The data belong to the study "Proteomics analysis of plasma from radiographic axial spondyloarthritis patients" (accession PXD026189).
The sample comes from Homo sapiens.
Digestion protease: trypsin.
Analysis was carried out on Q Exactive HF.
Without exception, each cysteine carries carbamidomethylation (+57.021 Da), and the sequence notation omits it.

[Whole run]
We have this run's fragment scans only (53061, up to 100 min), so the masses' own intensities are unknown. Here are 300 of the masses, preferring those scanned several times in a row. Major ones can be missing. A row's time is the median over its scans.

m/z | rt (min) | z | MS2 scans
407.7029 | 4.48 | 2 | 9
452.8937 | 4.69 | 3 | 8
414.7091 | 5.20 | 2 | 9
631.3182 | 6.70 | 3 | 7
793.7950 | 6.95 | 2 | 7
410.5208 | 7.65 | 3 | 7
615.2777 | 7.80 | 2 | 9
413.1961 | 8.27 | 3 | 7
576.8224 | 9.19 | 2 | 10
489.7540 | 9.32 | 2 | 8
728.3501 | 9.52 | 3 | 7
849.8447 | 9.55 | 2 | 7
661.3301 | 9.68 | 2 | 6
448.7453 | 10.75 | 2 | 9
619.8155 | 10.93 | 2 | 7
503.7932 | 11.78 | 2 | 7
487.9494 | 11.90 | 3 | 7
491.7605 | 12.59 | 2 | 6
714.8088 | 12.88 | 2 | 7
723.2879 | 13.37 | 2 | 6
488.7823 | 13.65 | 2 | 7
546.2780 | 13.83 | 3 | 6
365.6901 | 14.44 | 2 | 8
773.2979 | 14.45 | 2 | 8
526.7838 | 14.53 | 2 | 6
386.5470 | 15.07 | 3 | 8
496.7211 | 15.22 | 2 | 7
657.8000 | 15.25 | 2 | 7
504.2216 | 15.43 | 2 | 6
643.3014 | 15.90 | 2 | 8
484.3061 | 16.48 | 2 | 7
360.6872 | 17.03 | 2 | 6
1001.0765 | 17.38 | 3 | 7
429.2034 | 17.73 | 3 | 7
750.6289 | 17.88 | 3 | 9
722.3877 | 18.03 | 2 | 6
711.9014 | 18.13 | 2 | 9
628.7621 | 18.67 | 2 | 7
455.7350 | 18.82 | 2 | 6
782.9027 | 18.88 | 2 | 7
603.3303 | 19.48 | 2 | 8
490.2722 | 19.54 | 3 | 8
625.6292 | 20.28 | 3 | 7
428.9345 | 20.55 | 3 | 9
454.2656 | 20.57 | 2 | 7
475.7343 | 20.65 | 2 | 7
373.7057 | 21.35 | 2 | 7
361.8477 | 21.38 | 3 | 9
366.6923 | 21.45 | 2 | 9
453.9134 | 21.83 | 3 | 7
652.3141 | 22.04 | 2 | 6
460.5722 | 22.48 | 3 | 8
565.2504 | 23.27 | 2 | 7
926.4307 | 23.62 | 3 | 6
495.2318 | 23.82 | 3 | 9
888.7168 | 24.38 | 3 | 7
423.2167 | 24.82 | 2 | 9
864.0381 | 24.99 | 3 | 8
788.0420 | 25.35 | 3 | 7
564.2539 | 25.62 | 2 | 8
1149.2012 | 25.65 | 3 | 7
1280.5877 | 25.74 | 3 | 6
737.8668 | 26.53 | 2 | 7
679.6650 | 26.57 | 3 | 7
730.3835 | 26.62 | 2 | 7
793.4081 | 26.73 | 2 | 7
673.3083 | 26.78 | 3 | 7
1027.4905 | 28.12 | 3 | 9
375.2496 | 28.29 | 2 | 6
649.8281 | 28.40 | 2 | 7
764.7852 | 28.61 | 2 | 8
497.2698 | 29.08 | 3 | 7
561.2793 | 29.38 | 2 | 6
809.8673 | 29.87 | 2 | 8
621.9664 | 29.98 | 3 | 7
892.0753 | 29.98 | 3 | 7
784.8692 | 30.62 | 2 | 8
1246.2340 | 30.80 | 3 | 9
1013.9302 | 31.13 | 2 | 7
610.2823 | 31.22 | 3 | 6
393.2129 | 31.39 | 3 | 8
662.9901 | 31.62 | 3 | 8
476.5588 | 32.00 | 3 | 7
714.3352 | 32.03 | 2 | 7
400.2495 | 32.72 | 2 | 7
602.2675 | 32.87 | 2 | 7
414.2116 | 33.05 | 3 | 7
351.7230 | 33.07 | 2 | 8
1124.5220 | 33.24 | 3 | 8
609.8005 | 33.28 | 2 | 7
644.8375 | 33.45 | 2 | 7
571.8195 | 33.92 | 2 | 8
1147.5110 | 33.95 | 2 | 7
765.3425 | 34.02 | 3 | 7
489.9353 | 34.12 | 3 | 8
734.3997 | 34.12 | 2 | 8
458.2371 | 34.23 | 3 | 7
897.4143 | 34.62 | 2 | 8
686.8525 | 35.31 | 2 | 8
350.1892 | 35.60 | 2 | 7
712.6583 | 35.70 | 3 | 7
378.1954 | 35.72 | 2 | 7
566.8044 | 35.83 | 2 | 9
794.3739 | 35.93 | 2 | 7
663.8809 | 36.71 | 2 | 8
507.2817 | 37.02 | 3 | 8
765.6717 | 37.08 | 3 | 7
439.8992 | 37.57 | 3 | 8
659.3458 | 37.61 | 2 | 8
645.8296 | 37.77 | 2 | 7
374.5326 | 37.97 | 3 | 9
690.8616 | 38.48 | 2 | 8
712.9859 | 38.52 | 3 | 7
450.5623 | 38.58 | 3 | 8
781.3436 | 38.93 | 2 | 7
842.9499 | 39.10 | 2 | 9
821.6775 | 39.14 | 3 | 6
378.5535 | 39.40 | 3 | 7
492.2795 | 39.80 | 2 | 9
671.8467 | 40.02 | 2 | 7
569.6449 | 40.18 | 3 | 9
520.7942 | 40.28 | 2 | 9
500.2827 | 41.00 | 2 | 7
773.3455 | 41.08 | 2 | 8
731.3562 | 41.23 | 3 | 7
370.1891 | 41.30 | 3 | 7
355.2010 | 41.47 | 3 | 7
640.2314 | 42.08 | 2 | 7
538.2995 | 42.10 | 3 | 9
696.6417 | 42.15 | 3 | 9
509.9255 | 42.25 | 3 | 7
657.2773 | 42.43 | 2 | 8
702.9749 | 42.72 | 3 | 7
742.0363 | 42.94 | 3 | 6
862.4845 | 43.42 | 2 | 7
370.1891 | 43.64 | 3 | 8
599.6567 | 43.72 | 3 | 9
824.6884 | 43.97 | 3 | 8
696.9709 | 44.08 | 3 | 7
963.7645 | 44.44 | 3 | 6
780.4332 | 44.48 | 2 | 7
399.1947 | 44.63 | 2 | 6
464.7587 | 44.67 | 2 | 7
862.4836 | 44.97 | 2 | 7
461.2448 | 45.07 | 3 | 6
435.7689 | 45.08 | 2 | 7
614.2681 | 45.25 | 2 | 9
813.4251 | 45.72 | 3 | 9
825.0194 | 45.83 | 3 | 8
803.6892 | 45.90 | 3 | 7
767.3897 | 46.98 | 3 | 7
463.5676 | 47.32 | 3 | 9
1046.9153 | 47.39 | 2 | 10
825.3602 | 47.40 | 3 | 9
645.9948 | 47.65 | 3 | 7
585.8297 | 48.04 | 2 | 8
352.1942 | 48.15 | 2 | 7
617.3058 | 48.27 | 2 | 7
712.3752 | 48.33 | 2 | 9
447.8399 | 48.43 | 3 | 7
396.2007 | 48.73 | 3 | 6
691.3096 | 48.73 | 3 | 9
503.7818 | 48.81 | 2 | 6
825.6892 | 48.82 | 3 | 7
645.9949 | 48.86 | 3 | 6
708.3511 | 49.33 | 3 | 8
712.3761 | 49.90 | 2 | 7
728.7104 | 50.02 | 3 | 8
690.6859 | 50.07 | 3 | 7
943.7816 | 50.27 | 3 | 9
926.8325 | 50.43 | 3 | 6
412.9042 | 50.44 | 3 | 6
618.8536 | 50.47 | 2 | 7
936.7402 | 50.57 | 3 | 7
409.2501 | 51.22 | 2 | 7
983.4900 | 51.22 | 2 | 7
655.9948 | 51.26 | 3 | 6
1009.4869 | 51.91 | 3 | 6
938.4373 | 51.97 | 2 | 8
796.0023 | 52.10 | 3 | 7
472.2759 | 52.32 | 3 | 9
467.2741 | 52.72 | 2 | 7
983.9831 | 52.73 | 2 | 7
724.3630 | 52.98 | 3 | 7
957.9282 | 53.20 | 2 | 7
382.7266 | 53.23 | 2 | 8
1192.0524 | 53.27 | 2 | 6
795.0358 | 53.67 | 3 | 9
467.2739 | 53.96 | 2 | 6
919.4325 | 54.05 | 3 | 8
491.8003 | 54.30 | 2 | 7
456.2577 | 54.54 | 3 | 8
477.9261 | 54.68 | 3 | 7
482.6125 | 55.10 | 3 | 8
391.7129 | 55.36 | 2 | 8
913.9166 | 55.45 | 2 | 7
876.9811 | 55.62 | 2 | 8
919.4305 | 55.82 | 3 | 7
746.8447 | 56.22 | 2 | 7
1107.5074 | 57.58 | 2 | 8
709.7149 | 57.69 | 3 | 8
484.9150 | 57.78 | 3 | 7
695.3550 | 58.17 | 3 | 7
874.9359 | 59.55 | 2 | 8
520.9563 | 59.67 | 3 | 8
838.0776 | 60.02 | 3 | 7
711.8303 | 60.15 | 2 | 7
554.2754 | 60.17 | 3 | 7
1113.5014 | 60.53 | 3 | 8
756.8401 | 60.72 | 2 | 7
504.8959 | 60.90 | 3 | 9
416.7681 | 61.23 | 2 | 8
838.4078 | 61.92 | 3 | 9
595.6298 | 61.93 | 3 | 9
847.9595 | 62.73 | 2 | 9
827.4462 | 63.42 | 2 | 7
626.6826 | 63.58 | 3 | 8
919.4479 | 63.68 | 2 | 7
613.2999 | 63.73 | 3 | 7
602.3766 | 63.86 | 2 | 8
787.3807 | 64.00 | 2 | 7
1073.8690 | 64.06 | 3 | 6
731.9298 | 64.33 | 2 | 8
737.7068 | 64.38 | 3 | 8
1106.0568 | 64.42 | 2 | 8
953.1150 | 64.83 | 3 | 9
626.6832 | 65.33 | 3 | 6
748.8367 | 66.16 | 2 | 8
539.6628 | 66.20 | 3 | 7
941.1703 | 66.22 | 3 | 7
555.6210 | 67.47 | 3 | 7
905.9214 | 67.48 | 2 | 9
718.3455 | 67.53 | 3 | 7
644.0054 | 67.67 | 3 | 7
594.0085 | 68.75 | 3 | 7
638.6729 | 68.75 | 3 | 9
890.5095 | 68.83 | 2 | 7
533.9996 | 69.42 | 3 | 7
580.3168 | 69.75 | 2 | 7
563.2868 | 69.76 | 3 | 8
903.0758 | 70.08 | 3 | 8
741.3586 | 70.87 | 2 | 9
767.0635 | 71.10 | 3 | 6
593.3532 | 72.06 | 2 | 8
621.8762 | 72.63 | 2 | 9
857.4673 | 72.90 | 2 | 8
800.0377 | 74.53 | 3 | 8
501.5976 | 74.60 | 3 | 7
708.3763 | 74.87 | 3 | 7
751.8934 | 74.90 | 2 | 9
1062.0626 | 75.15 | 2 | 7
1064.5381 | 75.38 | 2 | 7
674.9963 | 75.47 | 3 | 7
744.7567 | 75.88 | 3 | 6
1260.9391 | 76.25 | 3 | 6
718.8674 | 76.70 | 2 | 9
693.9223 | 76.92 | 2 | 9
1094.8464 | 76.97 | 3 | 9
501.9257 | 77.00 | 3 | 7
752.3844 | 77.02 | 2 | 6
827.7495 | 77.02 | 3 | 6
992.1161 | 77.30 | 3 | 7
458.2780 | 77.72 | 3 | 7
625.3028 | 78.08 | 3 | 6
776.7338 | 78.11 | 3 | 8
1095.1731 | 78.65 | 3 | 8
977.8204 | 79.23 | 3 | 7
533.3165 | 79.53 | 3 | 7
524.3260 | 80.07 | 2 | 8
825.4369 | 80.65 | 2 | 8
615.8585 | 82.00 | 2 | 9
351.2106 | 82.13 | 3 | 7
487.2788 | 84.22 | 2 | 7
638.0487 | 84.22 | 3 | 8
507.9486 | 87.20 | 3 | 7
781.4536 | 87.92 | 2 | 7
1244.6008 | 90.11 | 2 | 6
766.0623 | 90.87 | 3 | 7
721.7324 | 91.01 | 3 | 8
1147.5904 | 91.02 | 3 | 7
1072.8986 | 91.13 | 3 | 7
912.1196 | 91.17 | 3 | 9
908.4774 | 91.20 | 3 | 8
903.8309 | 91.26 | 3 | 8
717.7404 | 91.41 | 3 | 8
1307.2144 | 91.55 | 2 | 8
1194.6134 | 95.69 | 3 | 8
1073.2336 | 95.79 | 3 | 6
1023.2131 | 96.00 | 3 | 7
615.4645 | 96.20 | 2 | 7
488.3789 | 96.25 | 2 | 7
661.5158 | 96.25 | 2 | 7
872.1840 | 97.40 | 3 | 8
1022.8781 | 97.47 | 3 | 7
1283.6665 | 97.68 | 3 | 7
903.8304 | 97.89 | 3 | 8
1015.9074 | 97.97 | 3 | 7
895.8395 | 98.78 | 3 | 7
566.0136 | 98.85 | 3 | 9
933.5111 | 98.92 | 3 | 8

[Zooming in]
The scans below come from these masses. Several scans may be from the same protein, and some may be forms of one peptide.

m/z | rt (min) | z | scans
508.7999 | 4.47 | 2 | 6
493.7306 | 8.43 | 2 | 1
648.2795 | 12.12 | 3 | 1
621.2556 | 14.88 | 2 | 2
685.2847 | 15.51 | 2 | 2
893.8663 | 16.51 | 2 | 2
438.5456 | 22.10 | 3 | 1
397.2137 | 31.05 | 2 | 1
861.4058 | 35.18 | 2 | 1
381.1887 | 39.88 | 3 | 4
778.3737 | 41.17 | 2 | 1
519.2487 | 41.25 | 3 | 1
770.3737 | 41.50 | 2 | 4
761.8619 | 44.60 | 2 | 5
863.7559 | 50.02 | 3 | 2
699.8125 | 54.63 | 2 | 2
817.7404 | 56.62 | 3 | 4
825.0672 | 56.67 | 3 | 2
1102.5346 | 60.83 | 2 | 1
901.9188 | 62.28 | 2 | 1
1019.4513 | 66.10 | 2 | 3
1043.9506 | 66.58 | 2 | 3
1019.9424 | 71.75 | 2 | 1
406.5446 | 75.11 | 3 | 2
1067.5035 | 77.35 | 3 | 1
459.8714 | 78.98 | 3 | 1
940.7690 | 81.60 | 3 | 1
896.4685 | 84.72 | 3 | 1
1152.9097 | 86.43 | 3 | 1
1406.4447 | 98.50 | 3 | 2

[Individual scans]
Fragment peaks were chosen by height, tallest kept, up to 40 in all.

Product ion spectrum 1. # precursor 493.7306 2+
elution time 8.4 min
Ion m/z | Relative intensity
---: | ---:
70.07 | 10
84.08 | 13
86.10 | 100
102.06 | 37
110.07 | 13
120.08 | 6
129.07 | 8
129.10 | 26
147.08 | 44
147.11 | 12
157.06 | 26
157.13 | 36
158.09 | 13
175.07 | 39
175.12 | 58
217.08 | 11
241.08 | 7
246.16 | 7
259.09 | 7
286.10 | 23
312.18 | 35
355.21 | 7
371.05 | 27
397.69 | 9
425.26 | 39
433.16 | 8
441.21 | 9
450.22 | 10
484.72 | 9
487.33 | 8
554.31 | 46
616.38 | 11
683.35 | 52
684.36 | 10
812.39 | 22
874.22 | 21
Peaks accounted for: 86.10 [immonium L/I]; 102.06 [immonium E]; 110.07 [immonium H]; 158.09 [y1-17]; 175.12 [y1]; 217.08 [b2]; 241.08 [internal EE-18]; 259.09 [internal EE]; 286.10 [b3-18]; 312.18 [y2]; 425.26 [y3]; 433.16 [b4]; 441.21 [y7-18(2+)]; 450.22 [y7(2+)]; 554.31 [y4]; 683.35 [y5]
Putative peptide: SESEELHR [99%]

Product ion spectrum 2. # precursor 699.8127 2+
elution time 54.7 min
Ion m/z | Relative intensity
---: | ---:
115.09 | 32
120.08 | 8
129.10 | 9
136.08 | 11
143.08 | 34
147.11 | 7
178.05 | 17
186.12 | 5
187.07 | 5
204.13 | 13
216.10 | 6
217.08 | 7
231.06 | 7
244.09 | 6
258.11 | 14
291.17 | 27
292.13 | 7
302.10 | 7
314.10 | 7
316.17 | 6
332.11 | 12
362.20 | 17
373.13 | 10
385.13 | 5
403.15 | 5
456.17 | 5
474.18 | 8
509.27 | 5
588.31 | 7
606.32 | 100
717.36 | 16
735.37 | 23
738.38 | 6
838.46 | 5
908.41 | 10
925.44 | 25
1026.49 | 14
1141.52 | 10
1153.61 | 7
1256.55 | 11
Peaks accounted for: 115.09 [a2]; 120.08 [immonium F]; 129.10 [y1-18]; 143.08 [b2]; 147.11 [y1]; 186.12 [y2-18]; 187.07 [internal AD]; 204.13 [y2]; 216.10 [internal ASG]; 217.08 [internal DT]; 231.06 [internal DD]; 258.11 [b3]; 291.17 [y3]; 292.13 [internal TW(+3.99)]; 302.10 [internal ADD]; 314.10 [internal DDT-18]; 316.17 [internal PFA]; 332.11 [internal DDT]; 362.20 [y4]; 373.13 [b4]; 403.15 [internal ADDT]; 456.17 [b5-18]; 474.18 [b5]; 509.27 [y5]; 588.31 [y6-18]; 606.32 [y6]; 717.36 [y7-18]; 735.37 [y7]; 908.41 [y8-17]; 925.44 [y8]; 1026.49 [y9]; 1141.52 [y10]; 1256.55 [y11]
Putative peptide: AADDTW(+3.99)EPFASGK [90%]

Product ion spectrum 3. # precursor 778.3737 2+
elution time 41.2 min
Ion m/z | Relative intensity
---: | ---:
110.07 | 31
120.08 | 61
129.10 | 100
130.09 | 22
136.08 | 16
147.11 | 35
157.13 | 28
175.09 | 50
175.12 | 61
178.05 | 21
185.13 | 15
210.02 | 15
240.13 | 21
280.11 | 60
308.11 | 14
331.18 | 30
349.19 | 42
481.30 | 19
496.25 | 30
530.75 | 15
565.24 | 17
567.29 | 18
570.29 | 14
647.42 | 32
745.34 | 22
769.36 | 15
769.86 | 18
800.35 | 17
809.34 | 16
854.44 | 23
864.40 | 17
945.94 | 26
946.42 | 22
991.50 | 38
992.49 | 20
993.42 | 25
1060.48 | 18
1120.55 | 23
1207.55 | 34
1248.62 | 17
Peaks accounted for: 110.07 [immonium H]; 120.08 [immonium F]; 129.10 [y1-18]; 130.09 [y1-17]; 147.11 [y1]; 157.13 [internal LA-28]; 185.13 [internal LA]; 280.11 [a2]; 308.11 [b2]; 331.18 [y2-18]; 349.19 [y2]; 496.25 [y3]; 530.75 [b9(2+)]; 565.24 [b4]; 567.29 [y4]; 769.36 [p-18(2+)]; 769.86 [p-17(2+)]; 854.44 [y7]; 991.50 [y8]; 1060.48 [b9]; 1120.55 [y9]; 1207.55 [b10]; 1248.62 [y10]
Putative peptide: CFKEHSSLAFW(+15.99)K [90%]

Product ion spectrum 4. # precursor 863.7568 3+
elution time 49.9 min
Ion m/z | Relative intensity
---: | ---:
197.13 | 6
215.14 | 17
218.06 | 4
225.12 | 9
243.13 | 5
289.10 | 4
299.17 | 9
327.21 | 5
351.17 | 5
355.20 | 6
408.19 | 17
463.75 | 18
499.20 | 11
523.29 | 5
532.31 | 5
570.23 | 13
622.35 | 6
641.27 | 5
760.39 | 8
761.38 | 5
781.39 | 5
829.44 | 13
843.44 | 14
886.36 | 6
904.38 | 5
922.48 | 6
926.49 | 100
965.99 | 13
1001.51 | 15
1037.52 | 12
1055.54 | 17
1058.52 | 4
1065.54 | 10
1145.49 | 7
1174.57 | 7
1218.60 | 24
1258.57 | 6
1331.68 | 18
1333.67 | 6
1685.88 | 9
Peaks accounted for: 215.14 [a2]; 218.06 [internal GC]; 225.12 [b2-18]; 243.13 [b2]; 289.10 [internal CGA]; 355.20 [internal PSGI]; 463.75 [y8(2+)]; 499.20 [b5-18]; 523.29 [internal PPAEK]; 532.31 [y4]; 570.23 [b6-18]; 641.27 [b7-18]; 829.44 [y7]; 843.44 [y15(2+)]; 886.36 [b10-18]; 904.38 [b10]; 922.48 [y17(2+)]; 926.49 [y8]; 965.99 [y18(2+)]; 1001.51 [y19(2+)]; 1037.52 [y9-18]; 1055.54 [y9]; 1065.54 [y21(2+)]; 1145.49 [b13]; 1218.60 [y10]; 1258.57 [b14]; 1331.68 [y11]; 1685.88 [y15]
Putative peptide: ELGCGAASGTPSGILYEPPAEKEQK [99%]

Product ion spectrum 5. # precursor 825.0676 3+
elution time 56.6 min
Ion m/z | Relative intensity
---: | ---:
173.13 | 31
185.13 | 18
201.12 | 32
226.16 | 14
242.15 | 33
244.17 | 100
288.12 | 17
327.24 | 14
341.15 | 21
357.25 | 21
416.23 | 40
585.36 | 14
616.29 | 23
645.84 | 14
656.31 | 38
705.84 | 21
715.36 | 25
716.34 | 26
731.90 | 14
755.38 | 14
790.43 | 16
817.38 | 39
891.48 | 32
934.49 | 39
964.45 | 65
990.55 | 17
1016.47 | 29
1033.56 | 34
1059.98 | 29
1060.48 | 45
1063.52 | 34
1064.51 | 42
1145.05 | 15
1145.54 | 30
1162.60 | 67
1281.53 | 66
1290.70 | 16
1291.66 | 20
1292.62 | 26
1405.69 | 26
Peaks accounted for: 173.13 [internal IS-28]; 185.13 [b2]; 201.12 [internal IS]; 242.15 [b3]; 416.23 [y4]; 656.31 [b12(2+)]; 705.84 [b13(2+)]; 716.34 [y7]; 755.38 [b14(2+)]; 817.38 [y8]; 964.45 [y9]; 1016.47 [y18(2+)]; 1059.98 [y19(2+)]; 1060.48 [y19(2+) iso1]; 1063.52 [y10]
Putative peptide: ALGISPFHEHAEVVFTANDSGPR and a sodium ion in place of a proton (+21.982 Da), position not fixed by the fragments [40%]

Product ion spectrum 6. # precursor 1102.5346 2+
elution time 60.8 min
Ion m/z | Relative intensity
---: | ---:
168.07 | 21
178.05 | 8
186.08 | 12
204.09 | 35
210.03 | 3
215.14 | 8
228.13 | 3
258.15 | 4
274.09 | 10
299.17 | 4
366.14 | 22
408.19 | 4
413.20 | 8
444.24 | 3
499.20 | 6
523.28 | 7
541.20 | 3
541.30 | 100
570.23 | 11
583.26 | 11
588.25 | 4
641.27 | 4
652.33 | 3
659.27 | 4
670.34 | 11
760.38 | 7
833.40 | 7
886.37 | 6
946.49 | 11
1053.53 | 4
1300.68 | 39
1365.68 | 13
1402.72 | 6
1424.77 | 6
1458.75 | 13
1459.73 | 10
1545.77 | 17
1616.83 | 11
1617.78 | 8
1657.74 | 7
Against scan 4, the neutral mass is about 385.19 Da lighter. Moved by the same mass: scan 4's y7 to 444.24 (y4 here), y8 to 541.30 (y5 here), y9 to 670.34 (y6 here), y10 to 833.40 (y7 here), y11 to 946.49 (y8 here).
Peaks accounted for: 215.14 [a2]; 258.15 [y2-18]; 444.24 [y4]; 499.20 [b5-18]; 523.28 [y5-18]; 541.30 [y5]; 570.23 [b6-18]; 588.25 [b6]; 641.27 [b7-18]; 652.33 [y6-18]; 659.27 [b7]; 670.34 [y6]; 833.40 [y7]; 886.37 [b10-18]; 946.49 [y8]; 1300.68 [y12]; 1458.75 [y14]; 1545.77 [y15]; 1616.83 [y16]
Putative peptide: ELGCGAASGTPSGILYEPPAEK [90%]

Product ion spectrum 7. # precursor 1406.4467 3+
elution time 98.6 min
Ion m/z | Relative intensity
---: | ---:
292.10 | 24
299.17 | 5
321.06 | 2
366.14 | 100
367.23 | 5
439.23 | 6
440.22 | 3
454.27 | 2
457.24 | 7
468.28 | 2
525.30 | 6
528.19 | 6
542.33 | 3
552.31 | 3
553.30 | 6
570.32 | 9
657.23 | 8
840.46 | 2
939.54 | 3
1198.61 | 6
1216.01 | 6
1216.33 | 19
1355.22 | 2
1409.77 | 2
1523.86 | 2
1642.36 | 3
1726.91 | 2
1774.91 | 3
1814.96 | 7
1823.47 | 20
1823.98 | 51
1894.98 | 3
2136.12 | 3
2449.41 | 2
Peaks accounted for: 299.17 [b3]; 439.23 [b5-18]; 440.22 [b5-17]; 454.27 [y4]; 457.24 [b5]; 542.33 [a6]; 552.31 [b6-18]; 553.30 [b6-17]; 570.32 [b6]; 840.46 [y7]; 939.54 [y8]; 1409.77 [y12]; 1814.96 [y33-18(2+)]; 1823.98 [y33(2+)]; 1894.98 [y16]
Putative peptide: NALTGLPPGLFQASATLDTLVLKEN(+0.98)QLEVLEVSWLHGLK selected as M+1 [60%]; or NALTGLPPGLFQASATLDTLVLKENQ(+0.98)LEVLEVSWLHGLK selected as M+1 [15%]; or NALTGLPPGLFQASATLDTLVLKENQLEVLEVSWLHGLK selected as M+2 [10%]
Deamidation and a 13C precursor both add about 1 Da.

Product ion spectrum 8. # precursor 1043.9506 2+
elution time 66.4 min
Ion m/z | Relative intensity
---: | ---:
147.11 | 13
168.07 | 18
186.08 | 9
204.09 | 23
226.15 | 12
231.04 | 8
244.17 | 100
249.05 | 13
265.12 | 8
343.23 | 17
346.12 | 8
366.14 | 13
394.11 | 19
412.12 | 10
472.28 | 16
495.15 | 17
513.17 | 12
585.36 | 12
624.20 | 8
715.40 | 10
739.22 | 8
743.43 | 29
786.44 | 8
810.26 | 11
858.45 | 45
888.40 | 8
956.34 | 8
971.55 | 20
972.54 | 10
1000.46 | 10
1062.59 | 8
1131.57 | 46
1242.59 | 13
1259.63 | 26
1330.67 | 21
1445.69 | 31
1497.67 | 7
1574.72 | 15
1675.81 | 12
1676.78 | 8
Peaks accounted for: nothing assigned
Putative peptide: no confident match

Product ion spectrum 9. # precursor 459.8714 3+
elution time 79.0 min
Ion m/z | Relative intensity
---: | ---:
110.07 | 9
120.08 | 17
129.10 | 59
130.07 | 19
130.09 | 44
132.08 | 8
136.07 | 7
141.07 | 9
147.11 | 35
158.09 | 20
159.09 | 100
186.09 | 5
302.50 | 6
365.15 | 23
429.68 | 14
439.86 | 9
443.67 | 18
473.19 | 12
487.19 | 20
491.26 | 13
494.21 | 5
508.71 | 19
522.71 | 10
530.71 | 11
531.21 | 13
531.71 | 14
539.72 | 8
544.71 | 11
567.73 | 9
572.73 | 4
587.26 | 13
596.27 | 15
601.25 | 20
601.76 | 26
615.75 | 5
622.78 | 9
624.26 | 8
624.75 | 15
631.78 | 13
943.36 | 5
Peaks accounted for: 129.10 [y1-18]; 130.09 [y1-17]; 147.11 [y1]; 522.71 [b9(2+)]; 615.75 [b11(2+)]; 624.75 [y11(2+)]
Putative peptide: KEPDDQDTDGEK selected as M+1 [25%]; or AGENRWGTDEDK [15%]
Different peptides fit this precursor.

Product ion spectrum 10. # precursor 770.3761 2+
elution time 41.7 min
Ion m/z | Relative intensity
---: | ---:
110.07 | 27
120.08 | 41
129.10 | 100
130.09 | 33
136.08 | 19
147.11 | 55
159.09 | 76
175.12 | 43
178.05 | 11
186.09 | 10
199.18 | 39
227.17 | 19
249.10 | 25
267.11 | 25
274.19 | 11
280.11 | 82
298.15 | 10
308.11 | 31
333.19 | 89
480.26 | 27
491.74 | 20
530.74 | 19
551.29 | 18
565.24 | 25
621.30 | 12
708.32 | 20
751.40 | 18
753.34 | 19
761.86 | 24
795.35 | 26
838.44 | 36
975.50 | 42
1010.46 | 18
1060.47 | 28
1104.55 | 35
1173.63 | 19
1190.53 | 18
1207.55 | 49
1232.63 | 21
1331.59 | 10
Relative to scan 3, the neutral mass is about 16.00 Da lighter. Shared peaks include scan 3's b2, b4, b9, b9(2+), b10 and y1. Moved by the same mass: scan 3's y2 to 333.19, y3 to 480.26, y4 to 551.29, y7 to 838.44, y8 to 975.50.
Peaks accounted for: 110.07 [immonium H]; 120.08 [immonium F]; 129.10 [y1-18]; 130.09 [y1-17]; 147.11 [y1]; 159.09 [immonium W]; 249.10 [internal EH-18]; 267.11 [internal EH]; 280.11 [a2]; 308.11 [b2]; 333.19 [y2]; 480.26 [y3]; 530.74 [b9(2+)]; 551.29 [y4]; 565.24 [b4]; 751.40 [y6]; 761.86 [p-17(2+)]; 838.44 [y7]; 975.50 [y8]; 1060.47 [b9]; 1104.55 [y9]; 1190.53 [b10-17]; 1207.55 [b10]; 1232.63 [y10]
Putative peptide: CFKEHSSLAFWK [99%]

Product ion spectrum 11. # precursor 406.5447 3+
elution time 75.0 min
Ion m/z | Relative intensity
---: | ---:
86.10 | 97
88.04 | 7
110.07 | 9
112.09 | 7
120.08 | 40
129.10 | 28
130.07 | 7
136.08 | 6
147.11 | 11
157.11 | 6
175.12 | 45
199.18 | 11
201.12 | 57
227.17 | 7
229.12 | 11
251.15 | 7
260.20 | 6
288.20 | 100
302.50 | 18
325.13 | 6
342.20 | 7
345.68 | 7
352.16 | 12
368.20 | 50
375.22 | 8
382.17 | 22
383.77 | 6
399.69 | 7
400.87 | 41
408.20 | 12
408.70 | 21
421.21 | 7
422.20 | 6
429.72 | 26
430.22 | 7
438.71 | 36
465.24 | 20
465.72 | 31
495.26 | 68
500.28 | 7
Peaks accounted for: 86.10 [immonium L/I]; 88.04 [a1]; 112.09 [immonium R-17]; 157.11 [y1-18]; 175.12 [y1]; 199.18 [internal LL-28]; 201.12 [a2]; 227.17 [internal LL]; 229.12 [b2]; 288.20 [y2]; 325.13 [y5-17(2+)]; 342.20 [b3]; 368.20 [y9(3+)]; 382.17 [y6(2+)]; 400.87 [p-17(3+)]; 438.71 [y7(2+)]; 495.26 [y8(2+)]
Putative peptide: DLLLPQPDLR with a calcium ion in place of two protons (+37.947 Da) (unlocalised) [90%]

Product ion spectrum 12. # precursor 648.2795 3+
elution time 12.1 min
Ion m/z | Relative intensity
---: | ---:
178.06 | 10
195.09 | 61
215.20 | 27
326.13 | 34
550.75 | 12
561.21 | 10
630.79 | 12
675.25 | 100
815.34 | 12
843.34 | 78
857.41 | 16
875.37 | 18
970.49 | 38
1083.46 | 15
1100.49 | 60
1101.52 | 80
Peaks accounted for: 550.75 [y11(2+)]; 561.21 [b4]; 675.25 [b5]; 815.34 [a7]; 843.34 [b7]; 1083.46 [y11-17]; 1100.49 [y11]
Putative peptide: RECDNPAPQNGGASCPGR [60%]

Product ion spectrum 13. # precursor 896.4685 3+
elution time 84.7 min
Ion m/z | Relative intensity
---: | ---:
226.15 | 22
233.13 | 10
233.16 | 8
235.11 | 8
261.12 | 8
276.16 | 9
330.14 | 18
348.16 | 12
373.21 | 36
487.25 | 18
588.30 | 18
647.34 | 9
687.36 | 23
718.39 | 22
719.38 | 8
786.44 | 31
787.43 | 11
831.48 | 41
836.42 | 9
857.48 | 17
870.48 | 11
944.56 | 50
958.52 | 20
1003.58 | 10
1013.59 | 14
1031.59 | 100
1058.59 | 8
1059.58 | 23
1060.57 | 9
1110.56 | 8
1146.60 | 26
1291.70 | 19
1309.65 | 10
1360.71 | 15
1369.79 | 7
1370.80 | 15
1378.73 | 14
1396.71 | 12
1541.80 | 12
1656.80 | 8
Peaks accounted for: 226.15 [internal PK]; 233.13 [internal PY-28]; 261.12 [internal PY]; 276.16 [y2]; 330.14 [internal SPY-18]; 348.16 [internal SPY]; 373.21 [y3]; 487.25 [y4]; 588.30 [y5]; 647.34 [b5]; 687.36 [y6]; 718.39 [b6]; 786.44 [y7]; 831.48 [b7]; 857.48 [y8]; 944.56 [b8]; 958.52 [y9]; 1013.59 [b9-18]; 1031.59 [b9]; 1059.58 [y10]; 1146.60 [y11]; 1291.70 [b11]; 1309.65 [y12]; 1360.71 [b12-18]; 1378.73 [b12]; 1396.71 [y13]; 1541.80 [b13]; 1656.80 [y15]
Putative peptide: (+42.01)-RYTIAALLSPYSYSTTAVVTNPKE [45%]

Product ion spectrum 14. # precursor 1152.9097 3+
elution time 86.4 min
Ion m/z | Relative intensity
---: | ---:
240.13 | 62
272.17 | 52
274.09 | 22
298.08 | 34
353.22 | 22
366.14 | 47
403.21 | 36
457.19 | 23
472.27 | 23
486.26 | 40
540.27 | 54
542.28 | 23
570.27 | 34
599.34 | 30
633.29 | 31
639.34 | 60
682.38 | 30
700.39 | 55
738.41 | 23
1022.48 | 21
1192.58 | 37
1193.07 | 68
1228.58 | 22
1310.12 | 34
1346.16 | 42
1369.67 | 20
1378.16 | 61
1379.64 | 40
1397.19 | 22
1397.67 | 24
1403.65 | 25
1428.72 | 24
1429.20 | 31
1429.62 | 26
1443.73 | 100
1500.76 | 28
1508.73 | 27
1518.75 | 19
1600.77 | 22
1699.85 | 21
Peaks accounted for: 457.19 [b5]; 542.28 [a6]; 570.27 [b6]; 1500.76 [y27(2+)]; 1600.77 [y14]; 1699.85 [y15]
Putative peptide: GCPAALPLSN(+0.98)LYETLGVVGSTTTQLYTDRTEK [30%]; or GCPAALPLSNLYETLGVVGSTTTQLYTDRTEK selected as M+1 [25%]
Deamidation and a 13C precursor both add about 1 Da.

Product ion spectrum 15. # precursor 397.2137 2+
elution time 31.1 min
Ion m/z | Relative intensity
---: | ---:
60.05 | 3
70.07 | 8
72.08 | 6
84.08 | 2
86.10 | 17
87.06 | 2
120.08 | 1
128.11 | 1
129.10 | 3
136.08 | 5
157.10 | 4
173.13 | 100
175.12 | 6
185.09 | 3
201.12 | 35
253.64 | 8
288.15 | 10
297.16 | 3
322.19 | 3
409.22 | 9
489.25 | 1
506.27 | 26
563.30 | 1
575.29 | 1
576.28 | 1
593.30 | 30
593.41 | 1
Peaks accounted for: 60.05 [a1]; 70.07 [immonium P]; 86.10 [immonium L/I]; 120.08 [immonium F]; 157.10 [internal SP-28]; 173.13 [a2]; 175.12 [y1]; 185.09 [internal SP]; 201.12 [b2]; 253.64 [y4(2+)]; 288.15 [b3]; 297.16 [y5(2+)]; 322.19 [y2]; 409.22 [y3]; 489.25 [y4-17]; 506.27 [y4]; 575.29 [y5-18]; 576.28 [y5-17]; 593.30 [y5]
Putative peptide: SLSPSFR [99%]

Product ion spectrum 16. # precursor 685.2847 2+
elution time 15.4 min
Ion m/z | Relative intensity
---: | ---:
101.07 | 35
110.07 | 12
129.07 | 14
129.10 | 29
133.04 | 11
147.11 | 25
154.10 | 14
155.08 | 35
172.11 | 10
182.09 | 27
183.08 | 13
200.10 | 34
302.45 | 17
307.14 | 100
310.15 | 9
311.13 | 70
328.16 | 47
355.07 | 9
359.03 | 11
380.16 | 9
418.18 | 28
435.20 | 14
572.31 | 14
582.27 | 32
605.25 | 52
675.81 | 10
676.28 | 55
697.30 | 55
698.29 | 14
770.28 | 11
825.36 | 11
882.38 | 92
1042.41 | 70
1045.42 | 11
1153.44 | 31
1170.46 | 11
Peaks accounted for: 101.07 [a1]; 129.10 [y1-18]; 133.04 [immonium C(cam)]; 147.11 [y1]; 172.11 [a2]; 182.09 [b2-18]; 183.08 [b2-17]; 200.10 [b2]; 307.14 [y2]; 310.15 [b3-18]; 311.13 [b3-17]; 328.16 [b3]; 418.18 [y3-17]; 435.20 [y3]; 582.27 [y4]; 676.28 [p-18(2+)]; 697.30 [y5]; 770.28 [b7-18]; 825.36 [y6]; 882.38 [y7]; 1042.41 [y8]; 1045.42 [b9-18]; 1153.44 [y9-17]; 1170.46 [y9]
Putative peptide: QAQCGQDFQCK [99%]

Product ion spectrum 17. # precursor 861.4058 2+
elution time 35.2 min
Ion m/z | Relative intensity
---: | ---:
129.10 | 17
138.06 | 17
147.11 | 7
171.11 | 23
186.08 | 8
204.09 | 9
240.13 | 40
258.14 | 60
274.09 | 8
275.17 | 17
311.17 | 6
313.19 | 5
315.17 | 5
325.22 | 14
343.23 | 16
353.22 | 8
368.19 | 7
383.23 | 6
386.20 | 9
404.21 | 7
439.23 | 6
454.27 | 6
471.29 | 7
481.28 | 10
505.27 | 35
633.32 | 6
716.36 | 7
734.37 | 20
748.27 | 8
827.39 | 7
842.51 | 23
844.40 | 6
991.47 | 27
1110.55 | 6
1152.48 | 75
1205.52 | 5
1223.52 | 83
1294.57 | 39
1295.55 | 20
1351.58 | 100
Peaks accounted for: 129.10 [y1-18]; 147.11 [y1]; 171.11 [b2]; 240.13 [b3-18]; 258.14 [b3]; 275.17 [y3]; 313.19 [internal LGAA]; 315.17 [internal GSLG]; 353.22 [b4-18]; 386.20 [y4-18]; 404.21 [y4]; 481.28 [b6-18]; 505.27 [y5]; 633.32 [y6]; 716.36 [y7-18]; 734.37 [y7]; 1152.48 [y10]; 1205.52 [y11-18]; 1223.52 [y11]; 1294.57 [y12]; 1351.58 [y13]
Putative peptide: LGSLGAACEQ(+0.98)TQTEGAK [95%]

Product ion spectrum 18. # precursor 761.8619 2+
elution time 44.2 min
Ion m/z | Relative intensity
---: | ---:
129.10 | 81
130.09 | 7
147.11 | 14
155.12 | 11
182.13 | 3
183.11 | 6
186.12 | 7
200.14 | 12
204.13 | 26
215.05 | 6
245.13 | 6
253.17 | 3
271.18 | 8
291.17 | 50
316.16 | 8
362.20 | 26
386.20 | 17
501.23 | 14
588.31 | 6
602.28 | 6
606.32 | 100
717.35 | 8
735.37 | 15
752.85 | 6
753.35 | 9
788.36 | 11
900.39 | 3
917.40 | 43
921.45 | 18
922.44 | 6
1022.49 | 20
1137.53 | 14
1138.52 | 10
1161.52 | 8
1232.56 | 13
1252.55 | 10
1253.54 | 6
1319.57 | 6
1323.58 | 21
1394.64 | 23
Compared with scan 2, the neutral mass is about 124.10 Da heavier. Shared peaks include scan 2's y1, y2, y3, y4, y6 and y7.
Peaks accounted for: 129.10 [y1-18]; 130.09 [y1-17]; 147.11 [y1]; 182.13 [b2-18]; 183.11 [b2-17]; 186.12 [y2-18]; 200.14 [b2]; 204.13 [y2]; 245.13 [internal PF]; 253.17 [b3-18]; 271.18 [b3]; 291.17 [y3]; 316.16 [internal PFA]; 362.20 [y4]; 386.20 [b4]; 501.23 [b5]; 588.31 [y6-18]; 602.28 [b6]; 606.32 [y6]; 717.35 [y7-18]; 735.37 [y7]; 752.85 [p-18(2+)]; 753.35 [p-17(2+)]; 788.36 [b7]; 917.40 [b8]; 921.45 [y8]; 1022.49 [y9]; 1137.53 [y10]; 1161.52 [b10]; 1232.56 [b11]; 1252.55 [y11]; 1323.58 [y12]
Putative peptide: KAADDTWEPFASGK [99%]

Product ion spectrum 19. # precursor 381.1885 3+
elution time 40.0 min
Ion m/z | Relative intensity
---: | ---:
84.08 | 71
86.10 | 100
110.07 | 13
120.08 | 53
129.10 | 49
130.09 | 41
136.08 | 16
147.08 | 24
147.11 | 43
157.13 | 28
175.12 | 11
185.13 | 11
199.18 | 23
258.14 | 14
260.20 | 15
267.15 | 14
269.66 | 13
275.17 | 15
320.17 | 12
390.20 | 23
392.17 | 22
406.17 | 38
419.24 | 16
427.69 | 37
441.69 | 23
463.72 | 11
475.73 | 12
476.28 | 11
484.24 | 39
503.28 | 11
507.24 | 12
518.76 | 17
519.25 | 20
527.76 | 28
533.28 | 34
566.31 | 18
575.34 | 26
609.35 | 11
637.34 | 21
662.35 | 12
Peaks accounted for: 84.08 [immonium K-17]; 86.10 [immonium L/I]; 120.08 [immonium F]; 129.10 [y1-18]; 130.09 [y1-17]; 147.11 [y1]; 260.20 [y2]; 390.20 [b3]; 476.28 [y4]; 519.25 [b4]
Putative peptide: FIQ(+0.98)EM(+15.99)ESLK [50%]; or FIQEM(+15.99)ESLK selected as M+1 [20%]
Deamidation and a 13C precursor both add about 1 Da.

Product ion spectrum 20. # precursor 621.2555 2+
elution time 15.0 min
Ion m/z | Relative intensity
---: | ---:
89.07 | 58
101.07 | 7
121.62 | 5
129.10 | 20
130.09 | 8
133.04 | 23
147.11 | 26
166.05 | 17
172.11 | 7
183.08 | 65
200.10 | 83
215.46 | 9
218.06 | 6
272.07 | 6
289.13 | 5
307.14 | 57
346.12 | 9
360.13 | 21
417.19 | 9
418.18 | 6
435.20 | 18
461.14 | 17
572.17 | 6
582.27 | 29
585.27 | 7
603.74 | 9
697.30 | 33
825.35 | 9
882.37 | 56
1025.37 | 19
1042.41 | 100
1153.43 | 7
Against scan 16, this peptide measures about 128.06 Da lighter. The peaks in common include scan 16's y1, y2, y3, y4, y5, y6, y7 and y8. Shifted by that mass: that scan's b3 to 200.10 (b2 here).
Peaks accounted for: 101.07 [immonium Q]; 129.10 [y1-18]; 130.09 [y1-17]; 133.04 [immonium C(cam)]; 147.11 [y1]; 172.11 [a2]; 183.08 [b2-17]; 200.10 [b2]; 218.06 [internal CG]; 289.13 [y2-18]; 307.14 [y2]; 346.12 [internal QCG]; 360.13 [b3]; 417.19 [y3-18]; 418.18 [y3-17]; 435.20 [y3]; 461.14 [internal CGQD]; 582.27 [y4]; 697.30 [y5]; 825.35 [y6]; 882.37 [y7]; 1025.37 [y8-17]; 1042.41 [y8]; 1153.43 [y9-17]
Putative peptide: AQCGQDFQCK [99%]

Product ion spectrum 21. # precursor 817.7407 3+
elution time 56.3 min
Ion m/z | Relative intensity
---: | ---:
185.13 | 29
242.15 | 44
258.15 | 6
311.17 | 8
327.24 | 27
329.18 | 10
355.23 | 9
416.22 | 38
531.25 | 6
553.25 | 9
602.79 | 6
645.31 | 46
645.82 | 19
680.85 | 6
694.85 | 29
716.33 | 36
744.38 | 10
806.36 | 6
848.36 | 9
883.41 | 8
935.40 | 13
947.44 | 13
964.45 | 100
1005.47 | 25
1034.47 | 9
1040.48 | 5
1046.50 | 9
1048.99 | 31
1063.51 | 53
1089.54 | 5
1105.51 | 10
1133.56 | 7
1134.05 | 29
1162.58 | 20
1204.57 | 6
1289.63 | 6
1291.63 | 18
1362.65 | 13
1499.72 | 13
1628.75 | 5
Peaks accounted for: 185.13 [b2]; 242.15 [b3]; 258.15 [internal GIS]; 327.24 [a4]; 355.23 [b4]; 416.22 [y4]; 531.25 [y5]; 694.85 [b13(2+)]; 716.33 [y7]; 744.38 [b14(2+)]; 883.41 [y16(2+)]; 964.45 [y9]; 1005.47 [y18(2+)]; 1040.48 [y19-17(2+)]; 1048.99 [y19(2+)]; 1063.51 [y10]; 1089.54 [b10]; 1134.05 [y21(2+)]; 1162.58 [y11]; 1289.63 [b12]; 1291.63 [y12]; 1362.65 [y13]; 1499.72 [y14]; 1628.75 [y15]
Putative peptide: ALGISPFHEHAEVVFTANDSGPR [99%]

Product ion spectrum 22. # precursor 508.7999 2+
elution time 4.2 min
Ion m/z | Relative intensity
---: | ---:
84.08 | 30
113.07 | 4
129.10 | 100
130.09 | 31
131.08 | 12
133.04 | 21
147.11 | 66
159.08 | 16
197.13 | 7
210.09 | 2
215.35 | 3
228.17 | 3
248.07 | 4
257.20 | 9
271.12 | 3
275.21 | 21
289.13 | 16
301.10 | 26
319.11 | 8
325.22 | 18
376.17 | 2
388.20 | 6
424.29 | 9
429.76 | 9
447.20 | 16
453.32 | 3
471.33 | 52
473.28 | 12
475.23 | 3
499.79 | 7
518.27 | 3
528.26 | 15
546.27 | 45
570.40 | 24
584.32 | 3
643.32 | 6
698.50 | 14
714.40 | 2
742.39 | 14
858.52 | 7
Peaks accounted for: 84.08 [immonium K-17]; 129.10 [y1-18]; 130.09 [y1-17]; 131.08 [a2]; 133.04 [immonium C(cam)]; 147.11 [y1]; 159.08 [b2]; 197.13 [internal VP]; 228.17 [internal KV]; 248.07 [internal SC]; 257.20 [y2-18]; 275.21 [y2]; 289.13 [internal CK]; 301.10 [b3-18]; 319.11 [b3]; 325.22 [internal KVP]; 376.17 [internal SCK]; 388.20 [internal CKV]; 424.29 [internal KVPV]; 429.76 [y7(2+)]; 447.20 [b4]; 453.32 [y4-18]; 471.33 [y4]; 473.28 [y8(2+)]; 475.23 [internal SCKV]; 499.79 [p-18(2+)]; 528.26 [b5-18]; 546.27 [b5]; 570.40 [y5]; 643.32 [b6]; 698.50 [y6]; 714.40 [a7]; 742.39 [b7]; 858.52 [y7]
Putative peptide: ASCKVPVKK [99%]

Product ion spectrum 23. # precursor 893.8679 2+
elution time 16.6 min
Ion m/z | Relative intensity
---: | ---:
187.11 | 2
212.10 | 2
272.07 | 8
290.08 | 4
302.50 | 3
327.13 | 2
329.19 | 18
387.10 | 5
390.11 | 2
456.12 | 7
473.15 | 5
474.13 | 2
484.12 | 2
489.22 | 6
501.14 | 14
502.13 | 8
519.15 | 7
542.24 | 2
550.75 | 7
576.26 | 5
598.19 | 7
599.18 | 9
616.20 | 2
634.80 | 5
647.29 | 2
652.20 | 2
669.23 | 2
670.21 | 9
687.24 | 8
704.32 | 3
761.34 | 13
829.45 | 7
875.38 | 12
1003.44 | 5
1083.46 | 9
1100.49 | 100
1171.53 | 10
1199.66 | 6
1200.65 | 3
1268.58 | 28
Peaks accounted for: 212.10 [internal NP]; 272.07 [b2-18]; 290.08 [b2]; 327.13 [internal DNP]; 329.19 [y3]; 387.10 [b3-18]; 390.11 [internal CDN]; 489.22 [y4]; 501.14 [b4-18]; 502.13 [b4-17]; 519.15 [b4]; 542.24 [y11-17(2+)]; 550.75 [y11(2+)]; 576.26 [y5]; 598.19 [b5-18]; 599.18 [b5-17]; 616.20 [b5]; 634.80 [y13(2+)]; 647.29 [y6]; 669.23 [b6-18]; 670.21 [b6-17]; 687.24 [b6]; 704.32 [y7]; 761.34 [y8]; 875.38 [y9]; 1003.44 [y10]; 1083.46 [y11-17]; 1100.49 [y11]; 1171.53 [y12]; 1268.58 [y13]
Putative peptide: ECDNPAPQNGGASCPGR [99%]

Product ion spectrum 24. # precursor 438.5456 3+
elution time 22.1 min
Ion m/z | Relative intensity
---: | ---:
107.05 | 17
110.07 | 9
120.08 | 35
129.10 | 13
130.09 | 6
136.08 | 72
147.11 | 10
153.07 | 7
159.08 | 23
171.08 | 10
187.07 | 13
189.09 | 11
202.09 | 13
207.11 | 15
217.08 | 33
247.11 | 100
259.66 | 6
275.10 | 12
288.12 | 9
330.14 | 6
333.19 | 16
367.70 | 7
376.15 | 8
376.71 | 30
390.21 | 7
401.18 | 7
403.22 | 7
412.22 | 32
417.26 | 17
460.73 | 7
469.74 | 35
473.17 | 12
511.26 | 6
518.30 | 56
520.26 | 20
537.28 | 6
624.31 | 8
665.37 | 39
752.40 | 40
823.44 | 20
Peaks accounted for: 110.07 [immonium H]; 129.10 [y1-18]; 130.09 [y1-17]; 147.11 [y1]
Putative peptide: INVGGGLSGDHCK [60%]

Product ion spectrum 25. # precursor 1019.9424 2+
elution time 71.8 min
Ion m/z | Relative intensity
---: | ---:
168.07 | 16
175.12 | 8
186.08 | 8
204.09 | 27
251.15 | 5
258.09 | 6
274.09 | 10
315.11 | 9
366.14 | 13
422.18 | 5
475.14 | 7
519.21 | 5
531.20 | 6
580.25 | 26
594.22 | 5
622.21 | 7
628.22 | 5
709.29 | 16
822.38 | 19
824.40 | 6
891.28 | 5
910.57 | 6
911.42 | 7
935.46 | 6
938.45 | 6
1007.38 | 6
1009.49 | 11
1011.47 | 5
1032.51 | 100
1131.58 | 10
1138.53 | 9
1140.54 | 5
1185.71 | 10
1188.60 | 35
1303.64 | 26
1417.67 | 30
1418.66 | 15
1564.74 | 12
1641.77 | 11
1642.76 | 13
Peaks accounted for: 175.12 [y1]; 258.09 [internal PC]; 315.11 [b3]; 422.18 [y3]; 475.14 [b4]; 519.21 [internal PCFN]; 580.25 [y5]; 622.21 [b5]; 709.29 [y6]; 822.38 [y7]; 891.28 [b8-17]; 911.42 [y16(2+)]; 935.46 [y8]; 1007.38 [b9]; 1032.51 [y9]; 1131.58 [y10]; 1188.60 [y11]; 1303.64 [y12]; 1417.67 [y13]; 1564.74 [y14]
Putative peptide: CGPCFNN(+0.98)GVPILEGTSCR [99%]

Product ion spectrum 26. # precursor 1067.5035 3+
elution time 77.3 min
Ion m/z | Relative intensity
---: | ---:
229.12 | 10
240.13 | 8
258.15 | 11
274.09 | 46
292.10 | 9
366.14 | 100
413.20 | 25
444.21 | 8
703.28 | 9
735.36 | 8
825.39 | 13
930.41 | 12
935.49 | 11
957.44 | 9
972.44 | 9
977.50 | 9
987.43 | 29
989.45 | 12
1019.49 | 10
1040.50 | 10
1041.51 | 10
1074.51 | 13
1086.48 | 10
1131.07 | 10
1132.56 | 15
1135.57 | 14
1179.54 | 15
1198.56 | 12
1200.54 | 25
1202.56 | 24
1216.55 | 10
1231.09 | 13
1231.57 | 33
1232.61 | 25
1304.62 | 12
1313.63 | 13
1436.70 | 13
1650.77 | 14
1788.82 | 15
Peaks accounted for: 229.12 [b2]; 240.13 [internal GSL-18]; 258.15 [internal GSL]; 413.20 [b4-18]; 444.21 [y3]; 703.28 [y6]; 930.41 [y9]; 987.43 [y10]; 1086.48 [y11]; 1200.54 [y12]; 1202.56 [y23(2+)]; 1231.09 [y24(2+)]; 1304.62 [y25(2+)]; 1313.63 [y13]
Putative peptide: DITTCFGGSLGIQYEDKINVGGGLSGDHCK selected as M+2 [90%]

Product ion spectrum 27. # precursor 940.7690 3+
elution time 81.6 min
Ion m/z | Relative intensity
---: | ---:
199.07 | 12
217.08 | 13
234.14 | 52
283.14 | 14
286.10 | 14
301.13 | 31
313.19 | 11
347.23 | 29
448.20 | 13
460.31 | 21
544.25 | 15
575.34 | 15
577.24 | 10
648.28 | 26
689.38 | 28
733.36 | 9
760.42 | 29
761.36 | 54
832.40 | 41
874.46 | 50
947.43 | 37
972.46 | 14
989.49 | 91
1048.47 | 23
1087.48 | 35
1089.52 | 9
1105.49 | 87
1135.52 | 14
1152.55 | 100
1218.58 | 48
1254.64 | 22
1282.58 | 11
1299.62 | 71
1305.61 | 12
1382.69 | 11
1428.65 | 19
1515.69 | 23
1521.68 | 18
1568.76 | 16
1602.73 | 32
Peaks accounted for: 199.07 [internal DT-18]; 217.08 [internal DT]; 234.14 [y2]; 301.13 [b2]; 347.23 [y3]; 448.20 [b3]; 460.31 [y4]; 544.25 [b10-18(2+)]; 575.34 [y5]; 577.24 [b4]; 648.28 [b5]; 689.38 [y6]; 733.36 [a6]; 760.42 [y7]; 761.36 [b6]; 832.40 [b7]; 874.46 [y8]; 947.43 [b8]; 972.46 [y9-17]; 989.49 [y9]; 1048.47 [b9]; 1087.48 [b10-18]; 1105.49 [b10]; 1135.52 [y10-17]; 1152.55 [y10]; 1218.58 [b11]; 1282.58 [y11-17]; 1299.62 [y11]; 1305.61 [b12]; 1428.65 [y12]; 1515.69 [y13]; 1521.68 [b14]; 1602.73 [y14]
Putative peptide: YHFEALADTGISSEFYDNANDLLSK [99%]

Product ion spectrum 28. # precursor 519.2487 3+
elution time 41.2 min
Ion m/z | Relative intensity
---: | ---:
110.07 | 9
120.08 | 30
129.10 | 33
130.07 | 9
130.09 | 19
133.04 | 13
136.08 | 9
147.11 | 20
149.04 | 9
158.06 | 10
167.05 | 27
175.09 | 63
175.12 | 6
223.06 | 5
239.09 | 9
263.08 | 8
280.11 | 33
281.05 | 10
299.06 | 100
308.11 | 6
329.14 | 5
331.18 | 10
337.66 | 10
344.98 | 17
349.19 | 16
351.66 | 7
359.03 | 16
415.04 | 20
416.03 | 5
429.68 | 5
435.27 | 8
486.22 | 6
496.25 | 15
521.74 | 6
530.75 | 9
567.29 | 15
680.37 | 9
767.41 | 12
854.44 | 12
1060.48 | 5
The same neutral mass as scan 3, at another charge and at about the same time. Recurring here: that scan's b2, b9, b9(2+), y1, y2, y3, y4 and y7.
Peaks accounted for: 110.07 [immonium H]; 120.08 [immonium F]; 129.10 [y1-18]; 130.09 [y1-17]; 133.04 [a1]; 147.11 [y1]; 280.11 [a2]; 308.11 [b2]; 331.18 [y2-18]; 349.19 [y2]; 351.66 [b5(2+)]; 429.68 [b7-18(2+)]; 486.22 [b8-18(2+)]; 496.25 [y3]; 521.74 [b9-18(2+)]; 530.75 [b9(2+)]; 567.29 [y4]; 680.37 [y5]; 767.41 [y6]; 854.44 [y7]; 1060.48 [b9]
Putative peptide: CFKEHSSLAFW(+15.99)K [90%]

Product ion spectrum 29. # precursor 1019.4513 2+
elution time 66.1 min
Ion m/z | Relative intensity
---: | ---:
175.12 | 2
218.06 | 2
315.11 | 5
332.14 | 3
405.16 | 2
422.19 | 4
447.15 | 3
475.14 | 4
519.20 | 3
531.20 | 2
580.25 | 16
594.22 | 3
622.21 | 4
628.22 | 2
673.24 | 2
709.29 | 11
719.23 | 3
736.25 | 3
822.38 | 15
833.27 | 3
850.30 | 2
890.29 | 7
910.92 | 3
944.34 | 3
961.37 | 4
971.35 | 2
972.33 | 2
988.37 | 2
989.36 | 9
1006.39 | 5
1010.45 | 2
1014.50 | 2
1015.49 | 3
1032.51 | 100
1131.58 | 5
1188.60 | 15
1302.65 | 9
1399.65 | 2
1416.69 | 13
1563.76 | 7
Against scan 25, the neutral mass is about 0.98 Da lighter. The peaks in common include scan 25's y1, y3, y5, y6, y7, y9, y10 and y11. Shifted by that mass, divided by the ion's charge: that scan's b9 to 1006.39, y12 to 1302.65, y13 to 1416.69, y14 to 1563.76, y16(2+) to 910.92.
Peaks accounted for: 175.12 [y1]; 218.06 [b2]; 315.11 [b3]; 405.16 [y3-17]; 422.19 [y3]; 447.15 [a4]; 475.14 [b4]; 519.20 [internal PCFN]; 580.25 [y5]; 594.22 [a5]; 622.21 [b5]; 709.29 [y6]; 719.23 [b6-17]; 736.25 [b6]; 822.38 [y7]; 833.27 [b7-17]; 850.30 [b7]; 890.29 [b8-17]; 910.92 [y16(2+)]; 988.37 [b9-18]; 989.36 [b9-17]; 1006.39 [b9]; 1010.45 [p-18(2+)]; 1014.50 [y9-18]; 1015.49 [y9-17]; 1032.51 [y9]; 1131.58 [y10]; 1188.60 [y11]; 1302.65 [y12]; 1416.69 [y13]; 1563.76 [y14]
Putative peptide: CGPCFNNGVPILEGTSCR [99%]

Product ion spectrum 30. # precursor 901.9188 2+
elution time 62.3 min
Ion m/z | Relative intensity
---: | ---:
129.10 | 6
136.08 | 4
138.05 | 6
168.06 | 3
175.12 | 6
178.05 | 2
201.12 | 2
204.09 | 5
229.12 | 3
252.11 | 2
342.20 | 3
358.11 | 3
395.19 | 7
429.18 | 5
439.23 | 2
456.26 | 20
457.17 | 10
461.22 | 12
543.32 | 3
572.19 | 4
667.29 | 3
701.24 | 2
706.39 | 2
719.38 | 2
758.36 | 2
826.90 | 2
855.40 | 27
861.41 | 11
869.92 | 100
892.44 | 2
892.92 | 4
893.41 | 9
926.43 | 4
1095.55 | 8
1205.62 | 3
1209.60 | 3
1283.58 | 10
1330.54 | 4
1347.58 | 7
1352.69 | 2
Peaks accounted for: 136.08 [immonium Y]; 175.12 [y1]; 439.23 [b4-17]; 456.26 [b4]; 667.29 [y5]; 869.92 [p-64(2+)]; 892.92 [p-18(2+)]; 893.41 [p-17(2+)]; 1283.58 [y10-64]; 1330.54 [y10-17]; 1347.58 [y10]
Putative peptide: RALDQYLM(+15.99)EFNACR [60%]

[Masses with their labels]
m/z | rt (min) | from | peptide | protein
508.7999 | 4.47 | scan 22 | ASCKVPVKK | APOH
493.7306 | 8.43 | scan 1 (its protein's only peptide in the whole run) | SESEELHR | IWS1 (rests on one peptide)
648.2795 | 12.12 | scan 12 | RECDNPAPQNGGASCPGR (uncertain) | C8A, if the peptide is right
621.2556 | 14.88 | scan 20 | AQCGQDFQCK | C8A
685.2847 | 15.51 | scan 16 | QAQCGQDFQCK | C8A
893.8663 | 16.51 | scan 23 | ECDNPAPQNGGASCPGR | C8A
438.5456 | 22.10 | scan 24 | INVGGGLSGDHCK (uncertain) | C8A, if the peptide is right
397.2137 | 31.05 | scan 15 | SLSPSFR | CD5L (or a close relative)
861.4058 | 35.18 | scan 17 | LGSLGAACEQ(+0.98)TQTEGAK | C8A
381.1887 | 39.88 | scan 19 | FIQ(+0.98)EM(+15.99)ESLK (uncertain) | CFAP57, if the peptide is right
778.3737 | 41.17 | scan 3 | CFKEHSSLAFW(+15.99)K | APOH
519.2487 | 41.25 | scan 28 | CFKEHSSLAFW(+15.99)K | APOH
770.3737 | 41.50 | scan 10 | CFKEHSSLAFWK | APOH
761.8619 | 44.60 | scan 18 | KAADDTWEPFASGK | TTR
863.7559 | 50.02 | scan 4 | ELGCGAASGTPSGILYEPPAEKEQK | CD5L
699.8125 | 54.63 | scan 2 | AADDTW(+3.99)EPFASGK | TTR
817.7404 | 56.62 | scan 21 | ALGISPFHEHAEVVFTANDSGPR | TTR
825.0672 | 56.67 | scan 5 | ALGISPFHEHAEVVFTANDSGPR, carrying a sodium ion in place of a proton (+21.982 Da) at an undetermined site (only a guess) | TTR, if the peptide is right
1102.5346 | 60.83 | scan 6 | ELGCGAASGTPSGILYEPPAEK | CD5L
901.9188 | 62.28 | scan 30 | RALDQYLM(+15.99)EFNACR (uncertain) | C8A, if the peptide is right
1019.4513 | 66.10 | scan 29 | CGPCFNNGVPILEGTSCR | C8A
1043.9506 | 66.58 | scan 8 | unknown | -
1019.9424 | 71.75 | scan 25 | CGPCFNN(+0.98)GVPILEGTSCR | C8A
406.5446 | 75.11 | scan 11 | DLLLPQPDLR and a calcium ion in place of two protons (+37.947 Da), position not fixed by the fragments | LRG1
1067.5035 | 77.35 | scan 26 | DITTCFGGSLGIQYEDKINVGGGLSGDHCK selected as M+2 | C8A
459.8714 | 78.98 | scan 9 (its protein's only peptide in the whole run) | KEPDDQDTDGEK selected as M+1 (only a guess) | CFAP44, if the peptide is right (rests on one peptide)
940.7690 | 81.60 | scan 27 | YHFEALADTGISSEFYDNANDLLSK | C8A
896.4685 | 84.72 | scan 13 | (+42.01)-RYTIAALLSPYSYSTTAVVTNPKE (only a guess) | TTR, if the peptide is right
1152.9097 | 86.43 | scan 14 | GCPAALPLSN(+0.98)LYETLGVVGSTTTQLYTDRTEK (only a guess) | TGFBI, if the peptide is right
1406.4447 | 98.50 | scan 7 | NALTGLPPGLFQASATLDTLVLKEN(+0.98)QLEVLEVSWLHGLK selected as M+1 (uncertain) | LRG1

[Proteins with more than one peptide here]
- Scans 2, 18 and 21: 3 peptides of Transthyretin (TTR, P02766). These scans cover residues 55-68 and 101-123 of its 147 residues. Scans 5 and 13 may belong here too.
- Scans 3, 10, 22 and 28: 2 peptides of Beta-2-glycoprotein 1 (APOH, P02749). These scans cover residues 262-270 and 325-336 of its 345 residues.
- Scans 4, 6 and 15: 3 peptides of CD5 antigen-like (CD5L, O43866). These scans cover residues 64-88 and 290-296 of its 347 residues. 1 of the peptides could also come from a close relative.
- Scans 7 and 11: 2 peptides of Leucine-rich alpha-2-glycoprotein (LRG1, P02750). These scans cover residues 126-164 and 230-239 of its 347 residues.
- Scans 16, 17, 20, 23, 25, 26, 27 and 29: 7 peptides of Complement component C8 alpha chain (C8A, P07357). These scans cover residues 93-103, 215-239, 371-400, 499-516, 521-537 and 561-577 of its 584 residues. Scans 12, 24 and 30 may belong here too.